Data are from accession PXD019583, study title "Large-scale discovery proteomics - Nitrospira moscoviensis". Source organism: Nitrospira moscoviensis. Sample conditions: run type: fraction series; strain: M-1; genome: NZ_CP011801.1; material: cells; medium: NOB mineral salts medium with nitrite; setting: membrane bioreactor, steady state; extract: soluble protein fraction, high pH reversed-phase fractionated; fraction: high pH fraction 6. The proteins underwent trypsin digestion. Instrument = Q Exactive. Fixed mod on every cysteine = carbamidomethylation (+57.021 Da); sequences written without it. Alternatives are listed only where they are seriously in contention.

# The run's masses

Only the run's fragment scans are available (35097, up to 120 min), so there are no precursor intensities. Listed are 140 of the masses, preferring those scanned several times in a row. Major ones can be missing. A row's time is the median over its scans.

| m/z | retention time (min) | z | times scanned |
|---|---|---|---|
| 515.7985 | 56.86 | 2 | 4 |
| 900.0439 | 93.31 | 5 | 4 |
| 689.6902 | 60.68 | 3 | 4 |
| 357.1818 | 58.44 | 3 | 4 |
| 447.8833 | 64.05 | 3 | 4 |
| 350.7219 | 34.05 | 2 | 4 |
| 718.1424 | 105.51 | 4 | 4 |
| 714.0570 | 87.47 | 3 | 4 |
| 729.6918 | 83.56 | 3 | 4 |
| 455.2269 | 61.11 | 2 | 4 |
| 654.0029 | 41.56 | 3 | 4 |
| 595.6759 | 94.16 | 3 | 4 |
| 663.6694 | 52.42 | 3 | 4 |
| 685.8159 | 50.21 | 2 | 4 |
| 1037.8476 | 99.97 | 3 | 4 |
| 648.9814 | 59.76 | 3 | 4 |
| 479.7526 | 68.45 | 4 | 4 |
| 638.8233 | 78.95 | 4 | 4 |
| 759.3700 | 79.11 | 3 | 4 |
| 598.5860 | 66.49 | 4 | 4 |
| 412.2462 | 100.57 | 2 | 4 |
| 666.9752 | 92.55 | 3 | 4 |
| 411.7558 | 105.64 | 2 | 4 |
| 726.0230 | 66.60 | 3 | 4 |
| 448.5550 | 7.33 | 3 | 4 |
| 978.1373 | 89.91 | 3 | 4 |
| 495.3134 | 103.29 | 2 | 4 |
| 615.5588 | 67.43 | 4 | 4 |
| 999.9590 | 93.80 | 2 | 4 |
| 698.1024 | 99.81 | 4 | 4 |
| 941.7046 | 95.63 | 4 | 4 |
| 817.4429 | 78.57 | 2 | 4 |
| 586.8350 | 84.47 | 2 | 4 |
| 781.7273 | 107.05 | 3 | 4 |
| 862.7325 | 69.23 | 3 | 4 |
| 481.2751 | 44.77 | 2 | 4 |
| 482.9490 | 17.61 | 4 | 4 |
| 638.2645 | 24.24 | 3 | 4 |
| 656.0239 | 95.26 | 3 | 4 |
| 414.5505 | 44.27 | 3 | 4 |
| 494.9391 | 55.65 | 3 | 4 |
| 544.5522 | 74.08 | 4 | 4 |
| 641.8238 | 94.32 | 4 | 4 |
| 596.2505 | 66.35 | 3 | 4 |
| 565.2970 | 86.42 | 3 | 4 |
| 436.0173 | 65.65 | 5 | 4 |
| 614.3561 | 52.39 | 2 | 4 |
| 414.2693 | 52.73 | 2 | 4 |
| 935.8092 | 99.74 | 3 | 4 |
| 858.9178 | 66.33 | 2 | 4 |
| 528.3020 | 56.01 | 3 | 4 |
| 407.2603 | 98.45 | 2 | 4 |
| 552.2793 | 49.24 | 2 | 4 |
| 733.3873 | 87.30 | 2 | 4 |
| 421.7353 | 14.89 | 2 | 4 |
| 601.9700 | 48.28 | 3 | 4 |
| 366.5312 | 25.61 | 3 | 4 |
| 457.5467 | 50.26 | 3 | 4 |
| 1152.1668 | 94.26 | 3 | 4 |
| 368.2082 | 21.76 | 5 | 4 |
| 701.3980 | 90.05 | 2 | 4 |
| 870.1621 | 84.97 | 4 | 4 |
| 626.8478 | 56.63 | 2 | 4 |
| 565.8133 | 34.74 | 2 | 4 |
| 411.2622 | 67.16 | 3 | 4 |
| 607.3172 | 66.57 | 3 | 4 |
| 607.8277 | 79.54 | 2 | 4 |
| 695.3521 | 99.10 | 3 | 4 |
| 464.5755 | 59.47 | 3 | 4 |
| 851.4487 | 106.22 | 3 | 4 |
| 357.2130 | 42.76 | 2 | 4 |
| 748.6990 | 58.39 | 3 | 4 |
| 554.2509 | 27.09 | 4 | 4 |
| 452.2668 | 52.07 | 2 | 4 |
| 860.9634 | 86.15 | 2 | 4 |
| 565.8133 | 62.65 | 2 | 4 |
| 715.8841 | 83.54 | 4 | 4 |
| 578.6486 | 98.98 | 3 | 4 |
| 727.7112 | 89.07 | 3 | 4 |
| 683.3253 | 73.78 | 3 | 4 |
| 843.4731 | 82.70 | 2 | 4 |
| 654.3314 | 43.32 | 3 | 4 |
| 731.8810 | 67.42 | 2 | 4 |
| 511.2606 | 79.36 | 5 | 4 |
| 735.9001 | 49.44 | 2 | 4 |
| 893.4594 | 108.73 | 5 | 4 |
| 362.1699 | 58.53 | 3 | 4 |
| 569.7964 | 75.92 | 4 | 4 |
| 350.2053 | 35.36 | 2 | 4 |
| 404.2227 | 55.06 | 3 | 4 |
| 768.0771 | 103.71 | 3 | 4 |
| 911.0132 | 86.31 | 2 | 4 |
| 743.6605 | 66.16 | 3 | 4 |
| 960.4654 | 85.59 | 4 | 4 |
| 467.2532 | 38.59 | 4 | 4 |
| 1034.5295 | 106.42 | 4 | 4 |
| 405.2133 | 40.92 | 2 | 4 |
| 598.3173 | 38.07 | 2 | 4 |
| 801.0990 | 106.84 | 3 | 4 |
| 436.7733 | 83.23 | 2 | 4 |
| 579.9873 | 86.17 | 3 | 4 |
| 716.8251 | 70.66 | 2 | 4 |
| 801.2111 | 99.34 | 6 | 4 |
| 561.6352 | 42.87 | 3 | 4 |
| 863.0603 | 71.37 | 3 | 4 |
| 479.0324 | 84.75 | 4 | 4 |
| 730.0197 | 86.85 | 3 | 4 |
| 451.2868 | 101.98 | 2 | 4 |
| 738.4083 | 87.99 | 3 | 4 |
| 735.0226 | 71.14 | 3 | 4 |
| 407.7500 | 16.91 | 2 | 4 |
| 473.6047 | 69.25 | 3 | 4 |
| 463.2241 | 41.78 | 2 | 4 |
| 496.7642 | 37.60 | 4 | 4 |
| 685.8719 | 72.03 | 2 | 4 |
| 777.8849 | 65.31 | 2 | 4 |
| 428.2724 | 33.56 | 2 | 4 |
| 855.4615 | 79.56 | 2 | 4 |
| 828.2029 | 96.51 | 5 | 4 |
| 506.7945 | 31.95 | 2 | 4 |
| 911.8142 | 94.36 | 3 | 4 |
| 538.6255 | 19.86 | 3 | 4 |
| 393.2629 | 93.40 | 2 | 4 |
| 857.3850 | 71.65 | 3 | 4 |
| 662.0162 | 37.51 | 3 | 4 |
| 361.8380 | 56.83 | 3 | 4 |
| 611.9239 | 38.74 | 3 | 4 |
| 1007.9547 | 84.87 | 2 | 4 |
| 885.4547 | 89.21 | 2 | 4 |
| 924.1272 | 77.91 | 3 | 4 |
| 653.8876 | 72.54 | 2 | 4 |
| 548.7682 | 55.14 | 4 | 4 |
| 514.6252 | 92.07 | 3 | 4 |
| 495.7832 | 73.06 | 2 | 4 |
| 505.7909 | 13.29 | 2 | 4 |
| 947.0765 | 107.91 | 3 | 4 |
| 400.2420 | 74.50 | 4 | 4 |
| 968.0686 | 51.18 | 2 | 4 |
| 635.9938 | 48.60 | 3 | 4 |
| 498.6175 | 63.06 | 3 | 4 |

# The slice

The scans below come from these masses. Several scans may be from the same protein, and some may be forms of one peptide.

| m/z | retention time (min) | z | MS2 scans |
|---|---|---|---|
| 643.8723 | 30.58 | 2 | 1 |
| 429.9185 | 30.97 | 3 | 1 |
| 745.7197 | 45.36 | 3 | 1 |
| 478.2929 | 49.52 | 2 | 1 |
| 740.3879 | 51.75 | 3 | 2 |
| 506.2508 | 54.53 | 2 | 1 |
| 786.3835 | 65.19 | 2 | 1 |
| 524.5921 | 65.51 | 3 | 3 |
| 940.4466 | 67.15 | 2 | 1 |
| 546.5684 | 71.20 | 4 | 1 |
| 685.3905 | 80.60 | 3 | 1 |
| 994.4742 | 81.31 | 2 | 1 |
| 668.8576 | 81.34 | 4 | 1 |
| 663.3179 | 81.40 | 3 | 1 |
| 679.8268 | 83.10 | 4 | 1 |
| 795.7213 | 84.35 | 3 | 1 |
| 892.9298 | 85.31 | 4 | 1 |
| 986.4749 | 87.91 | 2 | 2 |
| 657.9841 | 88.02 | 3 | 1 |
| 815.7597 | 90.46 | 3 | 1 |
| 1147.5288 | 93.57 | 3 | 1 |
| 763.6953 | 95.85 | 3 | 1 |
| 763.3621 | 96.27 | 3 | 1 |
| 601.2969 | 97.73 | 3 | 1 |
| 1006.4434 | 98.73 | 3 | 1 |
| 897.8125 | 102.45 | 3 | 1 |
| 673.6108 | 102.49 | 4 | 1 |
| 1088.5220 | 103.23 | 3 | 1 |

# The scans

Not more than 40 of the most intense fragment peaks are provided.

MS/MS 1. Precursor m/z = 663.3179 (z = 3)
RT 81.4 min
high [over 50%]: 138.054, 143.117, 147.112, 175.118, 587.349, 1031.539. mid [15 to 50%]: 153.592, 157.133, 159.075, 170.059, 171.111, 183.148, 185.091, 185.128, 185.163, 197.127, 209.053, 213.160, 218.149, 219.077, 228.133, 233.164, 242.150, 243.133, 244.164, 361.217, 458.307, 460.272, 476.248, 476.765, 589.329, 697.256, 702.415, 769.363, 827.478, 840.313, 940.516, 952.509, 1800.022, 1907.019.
Assignments:
147.112: y1
218.149: y2
460.272: y4
219.077: b2
697.256: b6
Match: AM[Oxidation]SYNNFLDANSALELAK
Confidence: good, 90%
Protein: Bifunctional purine biosynthesis protein PurH (purH, A0A0K2GBZ2)

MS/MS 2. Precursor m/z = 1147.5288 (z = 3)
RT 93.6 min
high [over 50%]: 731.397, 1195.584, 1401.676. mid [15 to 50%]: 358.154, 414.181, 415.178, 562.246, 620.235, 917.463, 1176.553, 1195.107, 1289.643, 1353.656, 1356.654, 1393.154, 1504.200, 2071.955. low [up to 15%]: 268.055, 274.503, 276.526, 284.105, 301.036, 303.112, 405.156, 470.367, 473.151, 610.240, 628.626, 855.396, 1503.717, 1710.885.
Assignments:
731.397: y6
917.463: y8
1176.553: y10
1289.643: y11
1195.107: y21²⁺
1401.676: y25²⁺
1503.717: y27²⁺
303.112: b4
1393.154: y25-NH3²⁺
620.235: b7-H2O
415.178: int. EEGV
Match: GMGGMGFPGMQPPAREEGVTYLCVADVQITDR selected as M+1
Confidence: good, 90%
Protein: Putative Lipoprotein, TraT related (NITMOv2_4832, A0A0K2GJR9)

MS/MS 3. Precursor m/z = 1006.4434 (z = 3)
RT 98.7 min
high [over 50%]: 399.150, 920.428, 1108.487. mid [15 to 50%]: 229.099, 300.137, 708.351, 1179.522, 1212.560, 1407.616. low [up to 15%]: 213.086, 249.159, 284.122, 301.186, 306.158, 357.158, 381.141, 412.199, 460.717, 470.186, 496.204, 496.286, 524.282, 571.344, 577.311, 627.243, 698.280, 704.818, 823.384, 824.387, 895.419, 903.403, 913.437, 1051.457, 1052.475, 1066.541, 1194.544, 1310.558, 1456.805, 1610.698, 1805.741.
Assignments:
306.158: y2
577.311: y5
708.351: y6
823.384: y7
412.199: y7²⁺
920.428: y8
460.717: y8²⁺
1051.457: y9
1108.487: y10
1179.522: y11
1310.558: y12
1407.616: y13
1805.741: y17
524.282: b7
913.437: b12
1212.560: b15
1610.698: b19
903.403: y8-NH3
895.419: b12-H2O
1194.544: b15-H2O
496.286: a7
213.086: int. DP
229.099: int. PM
284.122: int. PAD
300.137: int. PMA
357.158: int. PMAG
399.150: int. PADD
496.204: int. PADDP
627.243: int. PADDPM
824.387: y7 M+1
Match: AGPGAGISSGGTPMAPADDPMAGMPDMSALMR
Confidence: good, 90%
Protein: Putative Lipoprotein, TraT related (NITMOv2_4832, A0A0K2GJR9)

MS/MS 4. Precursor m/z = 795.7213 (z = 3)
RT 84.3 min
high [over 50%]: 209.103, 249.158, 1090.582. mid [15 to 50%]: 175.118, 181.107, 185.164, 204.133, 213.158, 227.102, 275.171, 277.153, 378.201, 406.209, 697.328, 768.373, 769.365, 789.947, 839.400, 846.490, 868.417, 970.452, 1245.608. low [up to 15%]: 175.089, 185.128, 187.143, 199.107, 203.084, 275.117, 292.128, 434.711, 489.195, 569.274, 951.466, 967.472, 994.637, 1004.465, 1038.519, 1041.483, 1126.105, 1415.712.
Assignments:
204.133: y2
275.171: y3
406.209: y4
569.274: y5
697.328: y7
768.373: y8
839.400: y9
970.452: y10
1041.483: y11
1004.465: y20²⁺
277.153: b2
378.201: b3
1245.608: b11
1415.712: b13
249.158: a2
292.128: int. GAY
Match: LYTPAVREDEAVAMAAGAYMAGK
Confidence: firm, 99%
Protein: Sulfopyruvate decarboxylase, alpha subunit (comD, A0A0K2G8W0)

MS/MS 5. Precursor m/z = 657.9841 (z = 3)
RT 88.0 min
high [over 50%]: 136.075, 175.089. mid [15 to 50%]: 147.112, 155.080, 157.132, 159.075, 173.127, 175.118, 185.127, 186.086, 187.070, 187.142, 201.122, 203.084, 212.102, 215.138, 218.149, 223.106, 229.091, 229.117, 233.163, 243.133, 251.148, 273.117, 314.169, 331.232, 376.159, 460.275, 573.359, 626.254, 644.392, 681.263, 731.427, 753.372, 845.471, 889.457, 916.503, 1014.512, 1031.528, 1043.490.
Relative to scan 1, the neutral mass is about 16.00 Da lighter. Recurring here: scan 1's y1, y2 and y4. Moved by the same mass: scan 1's b6 to 681.263.
Assignments:
147.112: y1
218.149: y2
331.232: y3
460.275: y4
573.359: y5
644.392: y6
731.427: y7
845.471: y8
916.503: y9
1031.528: y10
203.084: b2
681.263: b6
201.122: y2-NH3
1014.512: y10-NH3
175.089: a2
157.132: int. AL-CO
159.075: int. SA
185.127: int. AL
186.086: int. AN
187.070: int. DA
215.138: int. LE-CO
229.091: int. NN
229.117: int. LD
243.133: int. LE
273.117: int. ANS
314.169: int. ALE
376.159: int. NNF
136.075: immonium Y
Match: AMSYNNFLDANSALELAK
Confidence: firm, 99%
Protein: Bifunctional purine biosynthesis protein PurH (purH, A0A0K2GBZ2)

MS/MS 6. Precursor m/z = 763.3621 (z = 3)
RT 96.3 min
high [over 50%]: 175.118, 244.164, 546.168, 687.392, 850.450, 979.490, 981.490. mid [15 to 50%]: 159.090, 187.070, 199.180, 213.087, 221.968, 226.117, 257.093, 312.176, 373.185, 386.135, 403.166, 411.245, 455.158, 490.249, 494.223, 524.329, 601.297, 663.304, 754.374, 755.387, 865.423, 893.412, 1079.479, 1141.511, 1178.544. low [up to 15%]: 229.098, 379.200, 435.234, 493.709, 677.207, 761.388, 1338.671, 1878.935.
Assignments:
379.200: y3
494.223: y4
754.374: y6
979.490: y8
490.249: y8²⁺
187.070: b2
663.304: b6
893.412: b8
1079.479: b10
1178.544: b11
865.423: a8
373.185: int. PQF
601.297: int. PQFLD
Match: DAPEHLVMGEVMPQFLDTMK
Confidence: good, 90%
Protein: Sulfopyruvate decarboxylase, alpha subunit (comD, A0A0K2G8W0)

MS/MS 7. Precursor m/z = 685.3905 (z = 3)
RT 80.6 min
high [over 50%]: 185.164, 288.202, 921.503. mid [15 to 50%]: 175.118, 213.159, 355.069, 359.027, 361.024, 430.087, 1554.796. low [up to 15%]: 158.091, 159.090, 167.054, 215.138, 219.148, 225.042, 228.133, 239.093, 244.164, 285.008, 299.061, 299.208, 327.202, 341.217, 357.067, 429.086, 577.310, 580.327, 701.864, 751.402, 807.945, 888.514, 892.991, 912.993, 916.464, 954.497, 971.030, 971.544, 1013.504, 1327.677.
Assignments:
175.118: y1
288.202: y2
888.514: y8
580.327: y10²⁺
701.864: y12²⁺
751.402: y13²⁺
807.945: y14²⁺
892.991: y16²⁺
921.503: y17²⁺
971.030: y18²⁺
213.159: b2
327.202: b4
158.091: y1-NH3
912.993: y17-NH3²⁺
185.164: a2
299.208: a4
215.138: int. TL
228.133: int. VQ
341.217: int. IVQ
Match: LVGGLIVQDRDLGTLTDLR
Confidence: firm, 99%
Protein: Bifunctional purine biosynthesis protein PurH (purH, A0A0K2GBZ2)

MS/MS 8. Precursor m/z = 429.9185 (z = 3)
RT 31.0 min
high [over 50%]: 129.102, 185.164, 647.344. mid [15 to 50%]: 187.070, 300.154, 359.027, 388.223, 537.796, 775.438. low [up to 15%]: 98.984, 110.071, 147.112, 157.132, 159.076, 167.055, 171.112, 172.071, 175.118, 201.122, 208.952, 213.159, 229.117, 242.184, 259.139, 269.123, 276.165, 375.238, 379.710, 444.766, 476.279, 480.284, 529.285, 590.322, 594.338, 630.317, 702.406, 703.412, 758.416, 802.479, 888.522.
Assignments:
175.118: y1
276.165: y2
375.238: y3
476.279: y4
590.322: y5
647.344: y6
775.438: y7
388.223: y7²⁺
888.522: y8
444.766: y8²⁺
480.284: y9²⁺
537.796: y10²⁺
594.338: y11²⁺
213.159: b2
259.139: y2-NH3
630.317: y6-NH3
758.416: y7-NH3
379.710: y7-NH3²⁺
529.285: y10-NH3²⁺
185.164: a2
159.076: int. DA-CO
172.071: int. GN
187.070: int. DA
201.122: int. TV
229.117: int. LD
242.184: int. LK
300.154: int. LDA
Match: VLDALKGNTVTR selected as M+1
Confidence: firm, 99%
Protein: Bifunctional purine biosynthesis protein PurH (purH, A0A0K2GBZ2)

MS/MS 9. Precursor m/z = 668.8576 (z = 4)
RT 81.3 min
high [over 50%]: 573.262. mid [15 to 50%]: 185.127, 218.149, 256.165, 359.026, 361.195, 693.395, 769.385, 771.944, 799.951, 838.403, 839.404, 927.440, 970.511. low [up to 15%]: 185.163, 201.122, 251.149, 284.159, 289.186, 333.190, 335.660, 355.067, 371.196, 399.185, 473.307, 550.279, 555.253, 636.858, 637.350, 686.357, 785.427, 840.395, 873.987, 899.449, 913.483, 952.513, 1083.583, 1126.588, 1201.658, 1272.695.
Assignments:
218.149: y2
289.186: y3
473.307: y5
1201.658: y11
1272.695: y12
636.858: y12²⁺
693.395: y13²⁺
799.951: y16²⁺
952.513: y19²⁺
573.262: b5
335.660: b6²⁺
769.385: b7
927.440: b9
201.122: y2-NH3
555.253: b5-H2O
838.403: b8-H2O
839.404: b8-NH3
899.449: a9
185.127: int. IA
256.165: int. LAA
284.159: int. PVS
399.185: int. DPVS
Match: ARETDPVSAFGGVIAFNRPVDLAAAK
Confidence: good, 90%
Protein: Bifunctional purine biosynthesis protein PurH (purH, A0A0K2GBZ2)

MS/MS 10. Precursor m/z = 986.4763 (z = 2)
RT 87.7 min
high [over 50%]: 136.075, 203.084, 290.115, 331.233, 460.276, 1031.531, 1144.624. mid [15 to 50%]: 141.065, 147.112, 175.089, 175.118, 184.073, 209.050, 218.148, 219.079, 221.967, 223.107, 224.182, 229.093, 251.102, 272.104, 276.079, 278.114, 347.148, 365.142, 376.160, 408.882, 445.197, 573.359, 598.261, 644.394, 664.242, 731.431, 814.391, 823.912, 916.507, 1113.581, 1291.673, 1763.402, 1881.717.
The same neutral mass as scan 5, at another charge and at about the same time. Recurring here: scan 5's y2, y3, y4, y5, y6, y7, y9 and y10.
Assignments:
147.112: y1
218.148: y2
331.233: y3
460.276: y4
573.359: y5
644.394: y6
731.431: y7
916.507: y9
1031.531: y10
1144.624: y11
1291.673: y12
203.084: b2
290.115: b3
272.104: b3-H2O
664.242: b6-NH3
175.089: a2
219.079: int. MS
223.107: int. SY-CO
229.093: int. NN
251.102: int. SY
278.114: int. YN
365.142: int. SYN
376.160: int. NNF
136.075: immonium Y
Match: AMSYNNFLDANSALELAK
Confidence: firm, 99%
Protein: Bifunctional purine biosynthesis protein PurH (purH, A0A0K2GBZ2)

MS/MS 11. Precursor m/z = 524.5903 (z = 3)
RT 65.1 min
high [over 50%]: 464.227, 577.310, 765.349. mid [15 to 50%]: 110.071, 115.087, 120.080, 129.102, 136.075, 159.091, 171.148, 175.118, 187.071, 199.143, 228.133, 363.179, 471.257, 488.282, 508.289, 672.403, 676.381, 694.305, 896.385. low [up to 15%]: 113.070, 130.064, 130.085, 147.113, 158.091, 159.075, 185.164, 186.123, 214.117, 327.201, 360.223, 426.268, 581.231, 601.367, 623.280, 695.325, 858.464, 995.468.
Assignments:
175.118: y1
363.179: y3
464.227: y4
577.310: y5
676.381: y6
581.231: b6
694.305: b7
765.349: b8
896.385: b9
995.468: b10
158.091: y1-NH3
115.087: a2
159.075: int. TG
187.071: int. AD
110.071: immonium H
Match: AADEHGLAMVLTGMR
Confidence: firm, 98%
Protein: Bifunctional purine biosynthesis protein PurH (purH, A0A0K2GBZ2)
Likely co-fragmented peptide: VVLNVGMGEAIQNVK, 3+, precursor 524.29. Ions: y1 147.113, b2 199.143, y3 360.223, b4 426.268, y4 488.282, y5 601.367, y6 672.403, y8 858.464

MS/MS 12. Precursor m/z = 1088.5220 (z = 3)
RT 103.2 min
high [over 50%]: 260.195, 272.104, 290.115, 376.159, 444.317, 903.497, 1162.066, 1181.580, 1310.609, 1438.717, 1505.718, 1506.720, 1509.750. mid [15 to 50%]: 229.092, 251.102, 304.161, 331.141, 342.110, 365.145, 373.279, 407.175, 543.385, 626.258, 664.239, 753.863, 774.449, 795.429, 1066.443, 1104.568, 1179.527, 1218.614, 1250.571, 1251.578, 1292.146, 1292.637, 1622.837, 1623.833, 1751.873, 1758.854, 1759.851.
Against scan 10, this peptide measures about 1291.61 Da heavier. Shared peaks include scan 10's b3. Moved by the same mass: scan 10's y1 to 1438.717 (y12 here), y2 to 1509.750 (y13 here), y3 to 1622.837 (y14 here), y4 to 1751.873 (y15 here).
Assignments:
260.195: y2
373.279: y3
444.317: y4
543.385: y5
774.449: y7
903.497: y8
1181.580: y10
1438.717: y12
1509.750: y13
1622.837: y14
1751.873: y15
1104.568: y20²⁺
1162.066: y21²⁺
1218.614: y22²⁺
1292.146: y23²⁺
290.115: b3
272.104: b3-H2O
664.239: b6-NH3
229.092: int. NN
251.102: int. SY
331.141: int. CAV
365.145: int. SYN
376.159: int. NNF
1292.637: y23²⁺ M+1
1623.833: y14 M+1
Match: AMSYNNFLDANSALELAKEYDECAVAIIK
Confidence: firm, 99%
Protein: Bifunctional purine biosynthesis protein PurH (purH, A0A0K2GBZ2)

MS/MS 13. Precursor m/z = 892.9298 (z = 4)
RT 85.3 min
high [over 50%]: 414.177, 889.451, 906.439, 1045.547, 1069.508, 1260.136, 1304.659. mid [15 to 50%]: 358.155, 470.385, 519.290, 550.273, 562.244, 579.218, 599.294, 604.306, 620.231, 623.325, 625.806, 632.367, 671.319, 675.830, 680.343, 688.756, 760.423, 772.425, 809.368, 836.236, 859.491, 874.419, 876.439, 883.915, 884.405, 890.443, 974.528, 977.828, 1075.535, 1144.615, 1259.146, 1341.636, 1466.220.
Assignments:
519.290: y4
632.367: y5
760.423: y6
859.491: y7
974.528: y8
1045.547: y9
1144.615: y10
1304.659: y11
1259.146: y22²⁺
620.231: b7-H2O
414.177: int. PGMQ
Match: GMGGMGFPGMQPPAREEGVTYLCVADVQITDRK selected as M+1
Confidence: good, 85%
Protein: Putative Lipoprotein, TraT related (NITMOv2_4832, A0A0K2GJR9)

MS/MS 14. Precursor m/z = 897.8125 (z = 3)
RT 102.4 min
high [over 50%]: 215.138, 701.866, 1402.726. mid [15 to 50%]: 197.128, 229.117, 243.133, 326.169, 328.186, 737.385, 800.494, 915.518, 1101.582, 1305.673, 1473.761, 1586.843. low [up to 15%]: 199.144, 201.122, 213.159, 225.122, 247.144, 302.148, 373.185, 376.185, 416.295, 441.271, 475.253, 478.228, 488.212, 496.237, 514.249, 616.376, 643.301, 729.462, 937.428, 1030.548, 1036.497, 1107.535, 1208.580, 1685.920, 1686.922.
Assignments:
416.295: y3
616.376: y5
729.462: y6
800.494: y7
915.518: y8
1030.548: y9
1101.582: y10
1305.673: y12
1402.726: y13
701.866: y13²⁺
1473.761: y14
737.385: y14²⁺
1586.843: y15
1685.920: y16
243.133: b2
225.122: b2-H2O
326.169: b3-H2O
514.249: b5-H2O
215.138: a2
199.144: int. VV
201.122: int. VE-CO
213.159: int. VI
229.117: int. VE
247.144: int. FV
302.148: int. PGF
328.186: int. VEV
373.185: int. APGF
376.185: int. FVE
441.271: int. EVVI
475.253: int. FVEV
488.212: int. PGFAD
1686.922: y16 M+1
Match: EITSTFVEVVIAPGFADDALAELKR
Confidence: firm, 99%
Protein: Bifunctional purine biosynthesis protein PurH (purH, A0A0K2GBZ2)

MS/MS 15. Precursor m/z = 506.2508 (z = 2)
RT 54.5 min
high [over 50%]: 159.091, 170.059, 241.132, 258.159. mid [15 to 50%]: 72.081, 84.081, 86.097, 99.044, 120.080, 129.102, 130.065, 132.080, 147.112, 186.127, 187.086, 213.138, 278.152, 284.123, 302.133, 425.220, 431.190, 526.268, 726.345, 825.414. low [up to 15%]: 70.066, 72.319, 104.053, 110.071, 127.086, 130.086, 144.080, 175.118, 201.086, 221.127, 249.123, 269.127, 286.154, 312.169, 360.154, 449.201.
Assignments:
147.112: y1
278.152: y2
425.220: y3
526.268: y4
726.345: y6
825.414: y7
286.154: b2
129.102: y1-H2O
130.086: y1-NH3
258.159: a2
201.086: int. AE
221.127: int. TF-CO
249.123: int. TF
284.123: int. AET-H2O
302.133: int. AET
449.201: int. AETF
72.081: immonium V
84.081: immonium K-NH3
104.053: immonium M
120.080: immonium F
159.091: immonium W
Match: WVAETFMK
Confidence: firm, 99%
Protein: Sulfopyruvate decarboxylase, alpha subunit (comD, A0A0K2G8W0)

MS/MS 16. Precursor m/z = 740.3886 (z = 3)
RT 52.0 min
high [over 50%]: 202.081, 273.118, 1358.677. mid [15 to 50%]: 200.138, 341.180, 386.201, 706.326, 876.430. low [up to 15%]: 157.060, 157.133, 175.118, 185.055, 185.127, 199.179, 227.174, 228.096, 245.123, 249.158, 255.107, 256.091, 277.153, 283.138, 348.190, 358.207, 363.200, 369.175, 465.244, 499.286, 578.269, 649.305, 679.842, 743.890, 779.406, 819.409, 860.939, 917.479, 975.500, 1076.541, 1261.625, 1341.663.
Assignments:
175.118: y1
578.269: y5
649.305: y6
706.326: y7
819.409: y8
876.430: y9
975.500: y10
1076.541: y11
1261.625: y13
1358.677: y14
679.842: y14²⁺
743.890: y15²⁺
779.406: y16²⁺
860.939: y17²⁺
917.479: y18²⁺
202.081: b2
273.118: b3
386.201: b4
499.286: b5
185.055: b2-NH3
255.107: b3-H2O
256.091: b3-NH3
369.175: b4-NH3
245.123: a3
358.207: a4
157.133: int. AI-CO
185.127: int. AI
199.179: int. II-CO
200.138: int. AK
227.174: int. II
249.158: int. IY-CO
277.153: int. IY
283.138: int. PGQ
348.190: int. IYA
363.200: int. YAK
Match: SNAIIYAKPGQTVGIGAGQMSR
Confidence: firm, 99%
Protein: Bifunctional purine biosynthesis protein PurH (purH, A0A0K2GBZ2)

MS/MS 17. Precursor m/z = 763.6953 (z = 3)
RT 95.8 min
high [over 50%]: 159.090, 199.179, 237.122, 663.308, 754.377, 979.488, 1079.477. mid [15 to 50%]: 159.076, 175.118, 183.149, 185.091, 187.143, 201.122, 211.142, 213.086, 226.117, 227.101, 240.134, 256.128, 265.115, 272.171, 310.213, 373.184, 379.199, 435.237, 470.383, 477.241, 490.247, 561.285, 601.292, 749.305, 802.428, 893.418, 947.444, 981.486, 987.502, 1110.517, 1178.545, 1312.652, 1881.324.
Assignments:
379.199: y3
754.377: y6
979.488: y8
490.247: y8²⁺
1110.517: y9
663.308: b6
893.418: b8
1079.477: b10
1178.545: b11
159.076: a2
256.128: a3
373.184: int. PQF
477.241: int. PEHL
601.292: int. PQFLD
Match: DAPEHLVMGEVMPQFLDTMK selected as M+1
Confidence: good, 90%
Protein: Sulfopyruvate decarboxylase, alpha subunit (comD, A0A0K2G8W0)

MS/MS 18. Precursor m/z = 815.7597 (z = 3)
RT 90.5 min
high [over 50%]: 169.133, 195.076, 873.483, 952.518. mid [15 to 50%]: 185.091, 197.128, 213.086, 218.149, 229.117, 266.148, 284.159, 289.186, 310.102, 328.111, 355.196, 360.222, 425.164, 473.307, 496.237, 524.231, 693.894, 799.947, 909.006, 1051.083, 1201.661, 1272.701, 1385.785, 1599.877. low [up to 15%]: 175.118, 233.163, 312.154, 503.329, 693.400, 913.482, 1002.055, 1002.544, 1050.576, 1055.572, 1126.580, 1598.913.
Against scan 9, the neutral mass is about 227.14 Da lighter. Recurring here: scan 9's y2, y3, y5, y11, y12, y13²⁺, y16²⁺ and y19²⁺.
Assignments:
218.149: y2
289.186: y3
360.222: y4
473.307: y5
1201.661: y11
1272.701: y12
1385.785: y13
693.400: y13²⁺
1598.913: y16
799.947: y16²⁺
873.483: y17²⁺
909.006: y18²⁺
952.518: y19²⁺
1002.055: y20²⁺
1050.576: y21²⁺
213.086: b2-H2O
328.111: b3-H2O
425.164: b4-H2O
524.231: b5-H2O
169.133: int. PV-CO
197.128: int. PV
229.117: int. DL
266.148: int. PVS-H2O
284.159: int. PVS
312.154: int. DPV
355.196: int. PVSA
1051.083: y21²⁺ M+1
Match: ETDPVSAFGGVIAFNRPVDLAAAK
Confidence: firm, 99%
Protein: Bifunctional purine biosynthesis protein PurH (purH, A0A0K2GBZ2)

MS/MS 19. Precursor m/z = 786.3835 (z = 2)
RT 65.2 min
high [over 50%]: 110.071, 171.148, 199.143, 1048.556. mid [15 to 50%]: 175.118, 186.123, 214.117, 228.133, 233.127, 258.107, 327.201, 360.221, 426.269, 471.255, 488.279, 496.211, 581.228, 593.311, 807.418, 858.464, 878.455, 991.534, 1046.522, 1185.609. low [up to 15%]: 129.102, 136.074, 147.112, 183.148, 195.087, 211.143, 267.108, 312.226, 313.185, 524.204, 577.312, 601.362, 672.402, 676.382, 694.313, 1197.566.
The same neutral mass as scan 11, in a different charge state and at about the same time. Recurring here: that scan's b6, b7, y1, y5 and y6.
Assignments:
175.118: y1
577.312: y5
676.382: y6
807.418: y7
878.455: y8
991.534: y9
1048.556: y10
1185.609: y11
593.311: y11²⁺
258.107: b3
524.204: b5
581.228: b6
694.313: b7
496.211: a5
110.071: immonium H
Match: AADEHGLAMVLTGMR
Confidence: firm, 99%
Protein: Bifunctional purine biosynthesis protein PurH (purH, A0A0K2GBZ2)
Likely co-fragmented peptide: VVLNVGMGEAIQNVK, 2+, precursor 785.93. Ions: y1 147.112, b2 199.143, b3 312.226, y3 360.221, b4 426.269, y4 488.279, y5 601.362, y6 672.402, y8 858.464, y10 1046.522

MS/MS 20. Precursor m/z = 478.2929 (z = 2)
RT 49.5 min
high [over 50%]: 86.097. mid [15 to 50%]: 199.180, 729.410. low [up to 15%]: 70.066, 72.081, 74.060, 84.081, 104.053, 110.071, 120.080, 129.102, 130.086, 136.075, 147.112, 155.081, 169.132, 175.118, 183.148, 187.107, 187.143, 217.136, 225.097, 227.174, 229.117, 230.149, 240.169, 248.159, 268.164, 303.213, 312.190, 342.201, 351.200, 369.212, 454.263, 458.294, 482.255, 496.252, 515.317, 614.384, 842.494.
Assignments:
147.112: y1
248.159: y2
458.294: y4
515.317: y5
614.384: y6
729.410: y7
842.494: y8
227.174: b2
342.201: b3
129.102: y1-H2O
130.086: y1-NH3
230.149: y2-H2O
199.180: a2
155.081: int. GP
229.117: int. LD
268.164: int. GPL
312.190: int. PLT
369.212: int. GPLT
70.066: immonium P
72.081: immonium V
74.060: immonium T
84.081: immonium K-NH3
86.097: immonium L/I
Match: LLDVGPLTK
Confidence: firm, 99%
Protein: Bifunctional purine biosynthesis protein PurH (purH, A0A0K2GBZ2)

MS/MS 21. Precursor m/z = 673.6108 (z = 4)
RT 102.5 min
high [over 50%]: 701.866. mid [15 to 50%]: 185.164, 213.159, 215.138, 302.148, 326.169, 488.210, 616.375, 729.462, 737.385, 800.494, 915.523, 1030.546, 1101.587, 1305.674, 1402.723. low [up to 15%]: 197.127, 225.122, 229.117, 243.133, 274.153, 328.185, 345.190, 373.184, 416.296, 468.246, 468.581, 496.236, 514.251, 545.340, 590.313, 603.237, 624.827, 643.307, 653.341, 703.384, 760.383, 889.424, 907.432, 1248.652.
Same neutral mass as scan 14, at another charge and at about the same time. The peaks in common include that scan's y7, y8, y9, y10, y12, y13, y13²⁺ and y14²⁺.
Assignments:
416.296: y3
545.340: y4
616.375: y5
729.462: y6
800.494: y7
915.523: y8
1030.546: y9
1101.587: y10
1248.652: y11
624.827: y11²⁺
1305.674: y12
653.341: y12²⁺
1402.723: y13
701.866: y13²⁺
468.246: y13³⁺
737.385: y14²⁺
243.133: b2
907.432: b8
225.122: b2-H2O
326.169: b3-H2O
514.251: b5-H2O
760.383: b7-H2O
889.424: b8-H2O
215.138: a2
185.164: int. VI-CO
213.159: int. VI
229.117: int. VE
302.148: int. PGF
328.185: int. VEV
373.184: int. APGF
488.210: int. PGFAD
603.237: int. PGFADD
468.581: y13³⁺ M+1
Match: EITSTFVEVVIAPGFADDALAELKR
Confidence: firm, 99%
Protein: Bifunctional purine biosynthesis protein PurH (purH, A0A0K2GBZ2)

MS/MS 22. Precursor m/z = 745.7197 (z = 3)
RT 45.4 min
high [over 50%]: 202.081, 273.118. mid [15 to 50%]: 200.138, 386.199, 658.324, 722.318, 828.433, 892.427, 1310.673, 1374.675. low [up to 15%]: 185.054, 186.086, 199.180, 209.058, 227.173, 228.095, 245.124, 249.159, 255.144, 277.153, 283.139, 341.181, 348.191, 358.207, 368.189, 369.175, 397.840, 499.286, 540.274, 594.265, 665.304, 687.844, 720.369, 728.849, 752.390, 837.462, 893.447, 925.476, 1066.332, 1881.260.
Compared with scan 16, this peptide measures about 15.99 Da heavier. Shared peaks include that scan's b2, b3, b4 and b5. Shifted by that mass: scan 16's y5 to 594.265, y6 to 665.304, y7 to 722.318, y9 to 892.427, y14 to 1374.675.
Assignments:
594.265: y5
665.304: y6
722.318: y7
892.427: y9
1374.675: y14
687.844: y14²⁺
925.476: y18²⁺
202.081: b2
273.118: b3
386.199: b4
499.286: b5
658.324: y7-CH4SO
828.433: y9-CH4SO
1310.673: y14-CH4SO
185.054: b2-NH3
368.189: b4-H2O
369.175: b4-NH3
245.124: a3
358.207: a4
186.086: int. NA
199.180: int. II-CO
200.138: int. AK
227.173: int. II
249.159: int. IY-CO
277.153: int. IY
283.139: int. PGQ
348.191: int. IYA
540.274: int. PGQTVG
Match: SNAIIYAKPGQTVGIGAGQM[Oxidation]SR
Confidence: good, 90%
Protein: Bifunctional purine biosynthesis protein PurH (purH, A0A0K2GBZ2)

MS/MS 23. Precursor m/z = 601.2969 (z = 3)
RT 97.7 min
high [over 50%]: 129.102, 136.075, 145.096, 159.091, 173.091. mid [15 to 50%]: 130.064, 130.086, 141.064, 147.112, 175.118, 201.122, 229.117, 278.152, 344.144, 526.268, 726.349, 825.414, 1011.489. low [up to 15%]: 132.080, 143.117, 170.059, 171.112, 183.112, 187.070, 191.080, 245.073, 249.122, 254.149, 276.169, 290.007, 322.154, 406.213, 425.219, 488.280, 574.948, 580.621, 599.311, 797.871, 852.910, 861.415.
Compared with scan 15, this peptide measures about 790.38 Da heavier. Recurring here: scan 15's y1, y2, y3, y4, y6 and y7.
Assignments:
147.112: y1
278.152: y2
425.219: y3
526.268: y4
726.349: y6
825.414: y7
1011.489: y8
173.091: b2
129.102: y1-H2O
130.086: y1-NH3
254.149: b3-H2O
145.096: a2
143.117: int. AV-CO
171.112: int. AV
201.122: int. VE-CO
229.117: int. VE
245.073: int. ED
249.122: int. TF
276.169: int. FK
344.144: int. VED
159.091: immonium W
Match: TAVEDFKWVAETFMK
Confidence: firm, 99%
Protein: Sulfopyruvate decarboxylase, alpha subunit (comD, A0A0K2G8W0)

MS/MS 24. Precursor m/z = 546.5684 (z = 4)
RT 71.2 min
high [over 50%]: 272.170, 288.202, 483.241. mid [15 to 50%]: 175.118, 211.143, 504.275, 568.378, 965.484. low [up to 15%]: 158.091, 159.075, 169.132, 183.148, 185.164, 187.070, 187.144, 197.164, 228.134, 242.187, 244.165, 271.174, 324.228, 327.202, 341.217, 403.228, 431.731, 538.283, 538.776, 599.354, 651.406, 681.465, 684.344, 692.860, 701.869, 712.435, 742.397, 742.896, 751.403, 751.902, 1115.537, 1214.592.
Assignments:
175.118: y1
288.202: y2
403.228: y3
504.275: y4
701.869: y12²⁺
751.403: y13²⁺
242.187: b2
568.378: b6
681.465: b7
158.091: y1-NH3
271.174: y2-NH3
599.354: y5-H2O
692.860: y12-H2O²⁺
742.397: y13-H2O²⁺
742.896: y13-NH3²⁺
324.228: b3-NH3
159.075: int. GT
228.134: int. VQ
327.202: int. LVGG
341.217: int. IVQ
751.902: y13²⁺ M+1
Match: KLVGGLIVQDRDLGTLTDLR selected as M+1
Confidence: good, 90%
Protein: Bifunctional purine biosynthesis protein PurH (purH, A0A0K2GBZ2)

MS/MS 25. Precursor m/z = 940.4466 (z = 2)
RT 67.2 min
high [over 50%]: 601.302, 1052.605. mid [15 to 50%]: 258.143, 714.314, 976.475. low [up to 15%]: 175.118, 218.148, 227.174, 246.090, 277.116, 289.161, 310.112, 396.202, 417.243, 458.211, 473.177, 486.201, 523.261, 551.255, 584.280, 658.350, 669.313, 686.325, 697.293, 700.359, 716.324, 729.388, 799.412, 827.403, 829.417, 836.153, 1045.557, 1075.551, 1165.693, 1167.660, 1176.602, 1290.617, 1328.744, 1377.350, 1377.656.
Assignments:
175.118: y1
289.161: y2
601.302: y5
716.324: y6
829.417: y7
976.475: y8
1075.551: y9
1176.602: y10
1290.617: y11
1377.656: y12
258.143: b3
584.280: y5-NH3
486.201: b5-NH3
246.090: int. MN
Match: SGLMNSNTVFLDPNTNR
Confidence: firm, 99%
Protein: Putative Lipoprotein, TraT related (NITMOv2_4832, A0A0K2GJR9)
Likely co-fragmented peptide: LQGDHYIPIIAPIGTDR, 2+, precursor 940.00. Ions: b5 551.255, y6 658.350, b6 714.314, y7 729.388, b7 827.403, y10 1052.605, y11 1165.693, y12 1328.744

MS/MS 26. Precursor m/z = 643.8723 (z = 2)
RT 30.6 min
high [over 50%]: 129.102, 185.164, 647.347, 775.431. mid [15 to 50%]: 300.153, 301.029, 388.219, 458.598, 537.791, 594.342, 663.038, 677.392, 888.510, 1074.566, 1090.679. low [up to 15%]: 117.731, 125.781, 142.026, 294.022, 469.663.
Assignments:
647.347: y6
775.431: y7
388.219: y7²⁺
888.510: y8
1074.566: y10
537.791: y10²⁺
185.164: a2
300.153: int. LDA
Match: VLDALKGNTVTR
Confidence: good, 90%
Protein: Bifunctional purine biosynthesis protein PurH (purH, A0A0K2GBZ2)

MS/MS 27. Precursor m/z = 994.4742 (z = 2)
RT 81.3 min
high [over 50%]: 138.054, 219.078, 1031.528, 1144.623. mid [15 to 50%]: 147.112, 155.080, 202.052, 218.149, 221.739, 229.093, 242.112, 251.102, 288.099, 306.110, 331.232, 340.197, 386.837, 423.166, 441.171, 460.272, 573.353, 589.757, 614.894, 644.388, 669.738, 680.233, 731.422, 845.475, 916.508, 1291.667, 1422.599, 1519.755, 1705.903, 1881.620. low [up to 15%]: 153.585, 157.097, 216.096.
The same neutral mass as scan 1, in a different charge state and at about the same time. Shared peaks include scan 1's b2, y1, y2 and y4.
Assignments:
147.112: y1
218.149: y2
331.232: y3
460.272: y4
573.353: y5
644.388: y6
731.422: y7
845.475: y8
916.508: y9
1031.528: y10
1144.623: y11
1291.667: y12
1519.755: y14
219.078: b2
306.110: b3
155.080: b2-CH4SO
242.112: b3-CH4SO
288.099: b3-H2O
680.233: b6-NH3
229.093: int. NN
251.102: int. SY
Match: AM[Oxidation]SYNNFLDANSALELAK
Confidence: firm, 99%
Protein: Bifunctional purine biosynthesis protein PurH (purH, A0A0K2GBZ2)

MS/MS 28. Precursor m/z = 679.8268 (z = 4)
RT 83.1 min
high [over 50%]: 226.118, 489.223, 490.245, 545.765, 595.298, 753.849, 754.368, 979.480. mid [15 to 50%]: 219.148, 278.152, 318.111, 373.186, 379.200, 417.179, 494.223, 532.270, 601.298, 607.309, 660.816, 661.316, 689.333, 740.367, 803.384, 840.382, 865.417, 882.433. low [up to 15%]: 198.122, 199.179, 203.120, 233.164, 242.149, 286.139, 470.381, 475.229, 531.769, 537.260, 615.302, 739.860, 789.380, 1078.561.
Assignments:
278.152: y2
379.200: y3
494.223: y4
607.309: y5
754.368: y6
882.433: y7
979.480: y8
490.245: y8²⁺
840.382: b9
489.223: b10²⁺
545.765: b11²⁺
595.298: b12²⁺
660.816: b13²⁺
689.333: b14²⁺
753.849: b15²⁺
803.384: b16²⁺
865.417: y7-NH3
661.316: y11-NH3²⁺
198.122: int. PQ-CO
226.118: int. PQ
286.139: int. GEV
318.111: int. MGE
373.186: int. PQF
417.179: int. VMGE
601.298: int. PQFLD
Match: GQGGKDAPEHLVMGEVMPQFLDTMK selected as M+1
Confidence: firm, 99%
Protein: Sulfopyruvate decarboxylase, alpha subunit (comD, A0A0K2G8W0)

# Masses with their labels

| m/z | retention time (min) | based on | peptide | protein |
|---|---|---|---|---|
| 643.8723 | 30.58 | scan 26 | VLDALKGNTVTR | purH |
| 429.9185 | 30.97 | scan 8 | VLDALKGNTVTR selected as M+1 | purH |
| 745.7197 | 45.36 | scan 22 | SNAIIYAKPGQTVGIGAGQM[Oxidation]SR | purH |
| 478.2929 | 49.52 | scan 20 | LLDVGPLTK | purH |
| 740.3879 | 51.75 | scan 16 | SNAIIYAKPGQTVGIGAGQMSR | purH |
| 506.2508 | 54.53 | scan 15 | WVAETFMK | comD |
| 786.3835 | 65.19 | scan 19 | AADEHGLAMVLTGMR | purH |
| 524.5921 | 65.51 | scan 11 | AADEHGLAMVLTGMR | purH |
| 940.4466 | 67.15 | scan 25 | SGLMNSNTVFLDPNTNR | Putative Lipoprotein, TraT related (A0A0K2GJR9) |
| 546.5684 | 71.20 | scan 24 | KLVGGLIVQDRDLGTLTDLR selected as M+1 | purH |
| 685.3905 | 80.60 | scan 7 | LVGGLIVQDRDLGTLTDLR | purH |
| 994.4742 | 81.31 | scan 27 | AM[Oxidation]SYNNFLDANSALELAK | purH |
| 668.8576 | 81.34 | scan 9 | ARETDPVSAFGGVIAFNRPVDLAAAK | purH |
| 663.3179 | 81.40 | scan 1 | AM[Oxidation]SYNNFLDANSALELAK | purH |
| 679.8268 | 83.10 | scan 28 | GQGGKDAPEHLVMGEVMPQFLDTMK selected as M+1 | comD |
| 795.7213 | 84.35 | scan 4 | LYTPAVREDEAVAMAAGAYMAGK | comD |
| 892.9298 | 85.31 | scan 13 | GMGGMGFPGMQPPAREEGVTYLCVADVQITDRK selected as M+1 | Putative Lipoprotein, TraT related (A0A0K2GJR9) |
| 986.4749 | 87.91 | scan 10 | AMSYNNFLDANSALELAK | purH |
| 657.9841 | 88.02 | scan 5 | AMSYNNFLDANSALELAK | purH |
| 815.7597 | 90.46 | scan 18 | ETDPVSAFGGVIAFNRPVDLAAAK | purH |
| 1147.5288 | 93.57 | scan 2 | GMGGMGFPGMQPPAREEGVTYLCVADVQITDR selected as M+1 | Putative Lipoprotein, TraT related (A0A0K2GJR9) |
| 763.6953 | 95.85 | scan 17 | DAPEHLVMGEVMPQFLDTMK selected as M+1 | comD |
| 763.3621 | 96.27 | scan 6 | DAPEHLVMGEVMPQFLDTMK | comD |
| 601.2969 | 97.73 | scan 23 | TAVEDFKWVAETFMK | comD |
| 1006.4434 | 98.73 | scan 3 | AGPGAGISSGGTPMAPADDPMAGMPDMSALMR | Putative Lipoprotein, TraT related (A0A0K2GJR9) |
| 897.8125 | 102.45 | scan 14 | EITSTFVEVVIAPGFADDALAELKR | purH |
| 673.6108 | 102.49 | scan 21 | EITSTFVEVVIAPGFADDALAELKR | purH |
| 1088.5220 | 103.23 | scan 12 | AMSYNNFLDANSALELAKEYDECAVAIIK | purH |

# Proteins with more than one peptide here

- Scans 1, 5, 7, 8, 9, 10, 11, 12, 14, 16, 18, 19, 20, 21, 22, 24, 26 and 27: 11 peptides of Bifunctional purine biosynthesis protein PurH (purH, A0A0K2GBZ2). These scans cover residues 155-166, 249-277, 297-347, 353-361, 371-390, 420-441 and 499-513 of its 517 residues.
- Scans 2, 3, 13 and 25: 4 peptides of Putative Lipoprotein, TraT related (NITMOv2_4832, A0A0K2GJR9). These scans cover residues 21-37, 101-132 and 139-171 of its 225 residues.
- Scans 4, 6, 15, 17, 23 and 28: 5 peptides of Sulfopyruvate decarboxylase, alpha subunit (comD, A0A0K2G8W0). These scans cover residues 39-61, 98-122 and 132-146 of its 165 residues.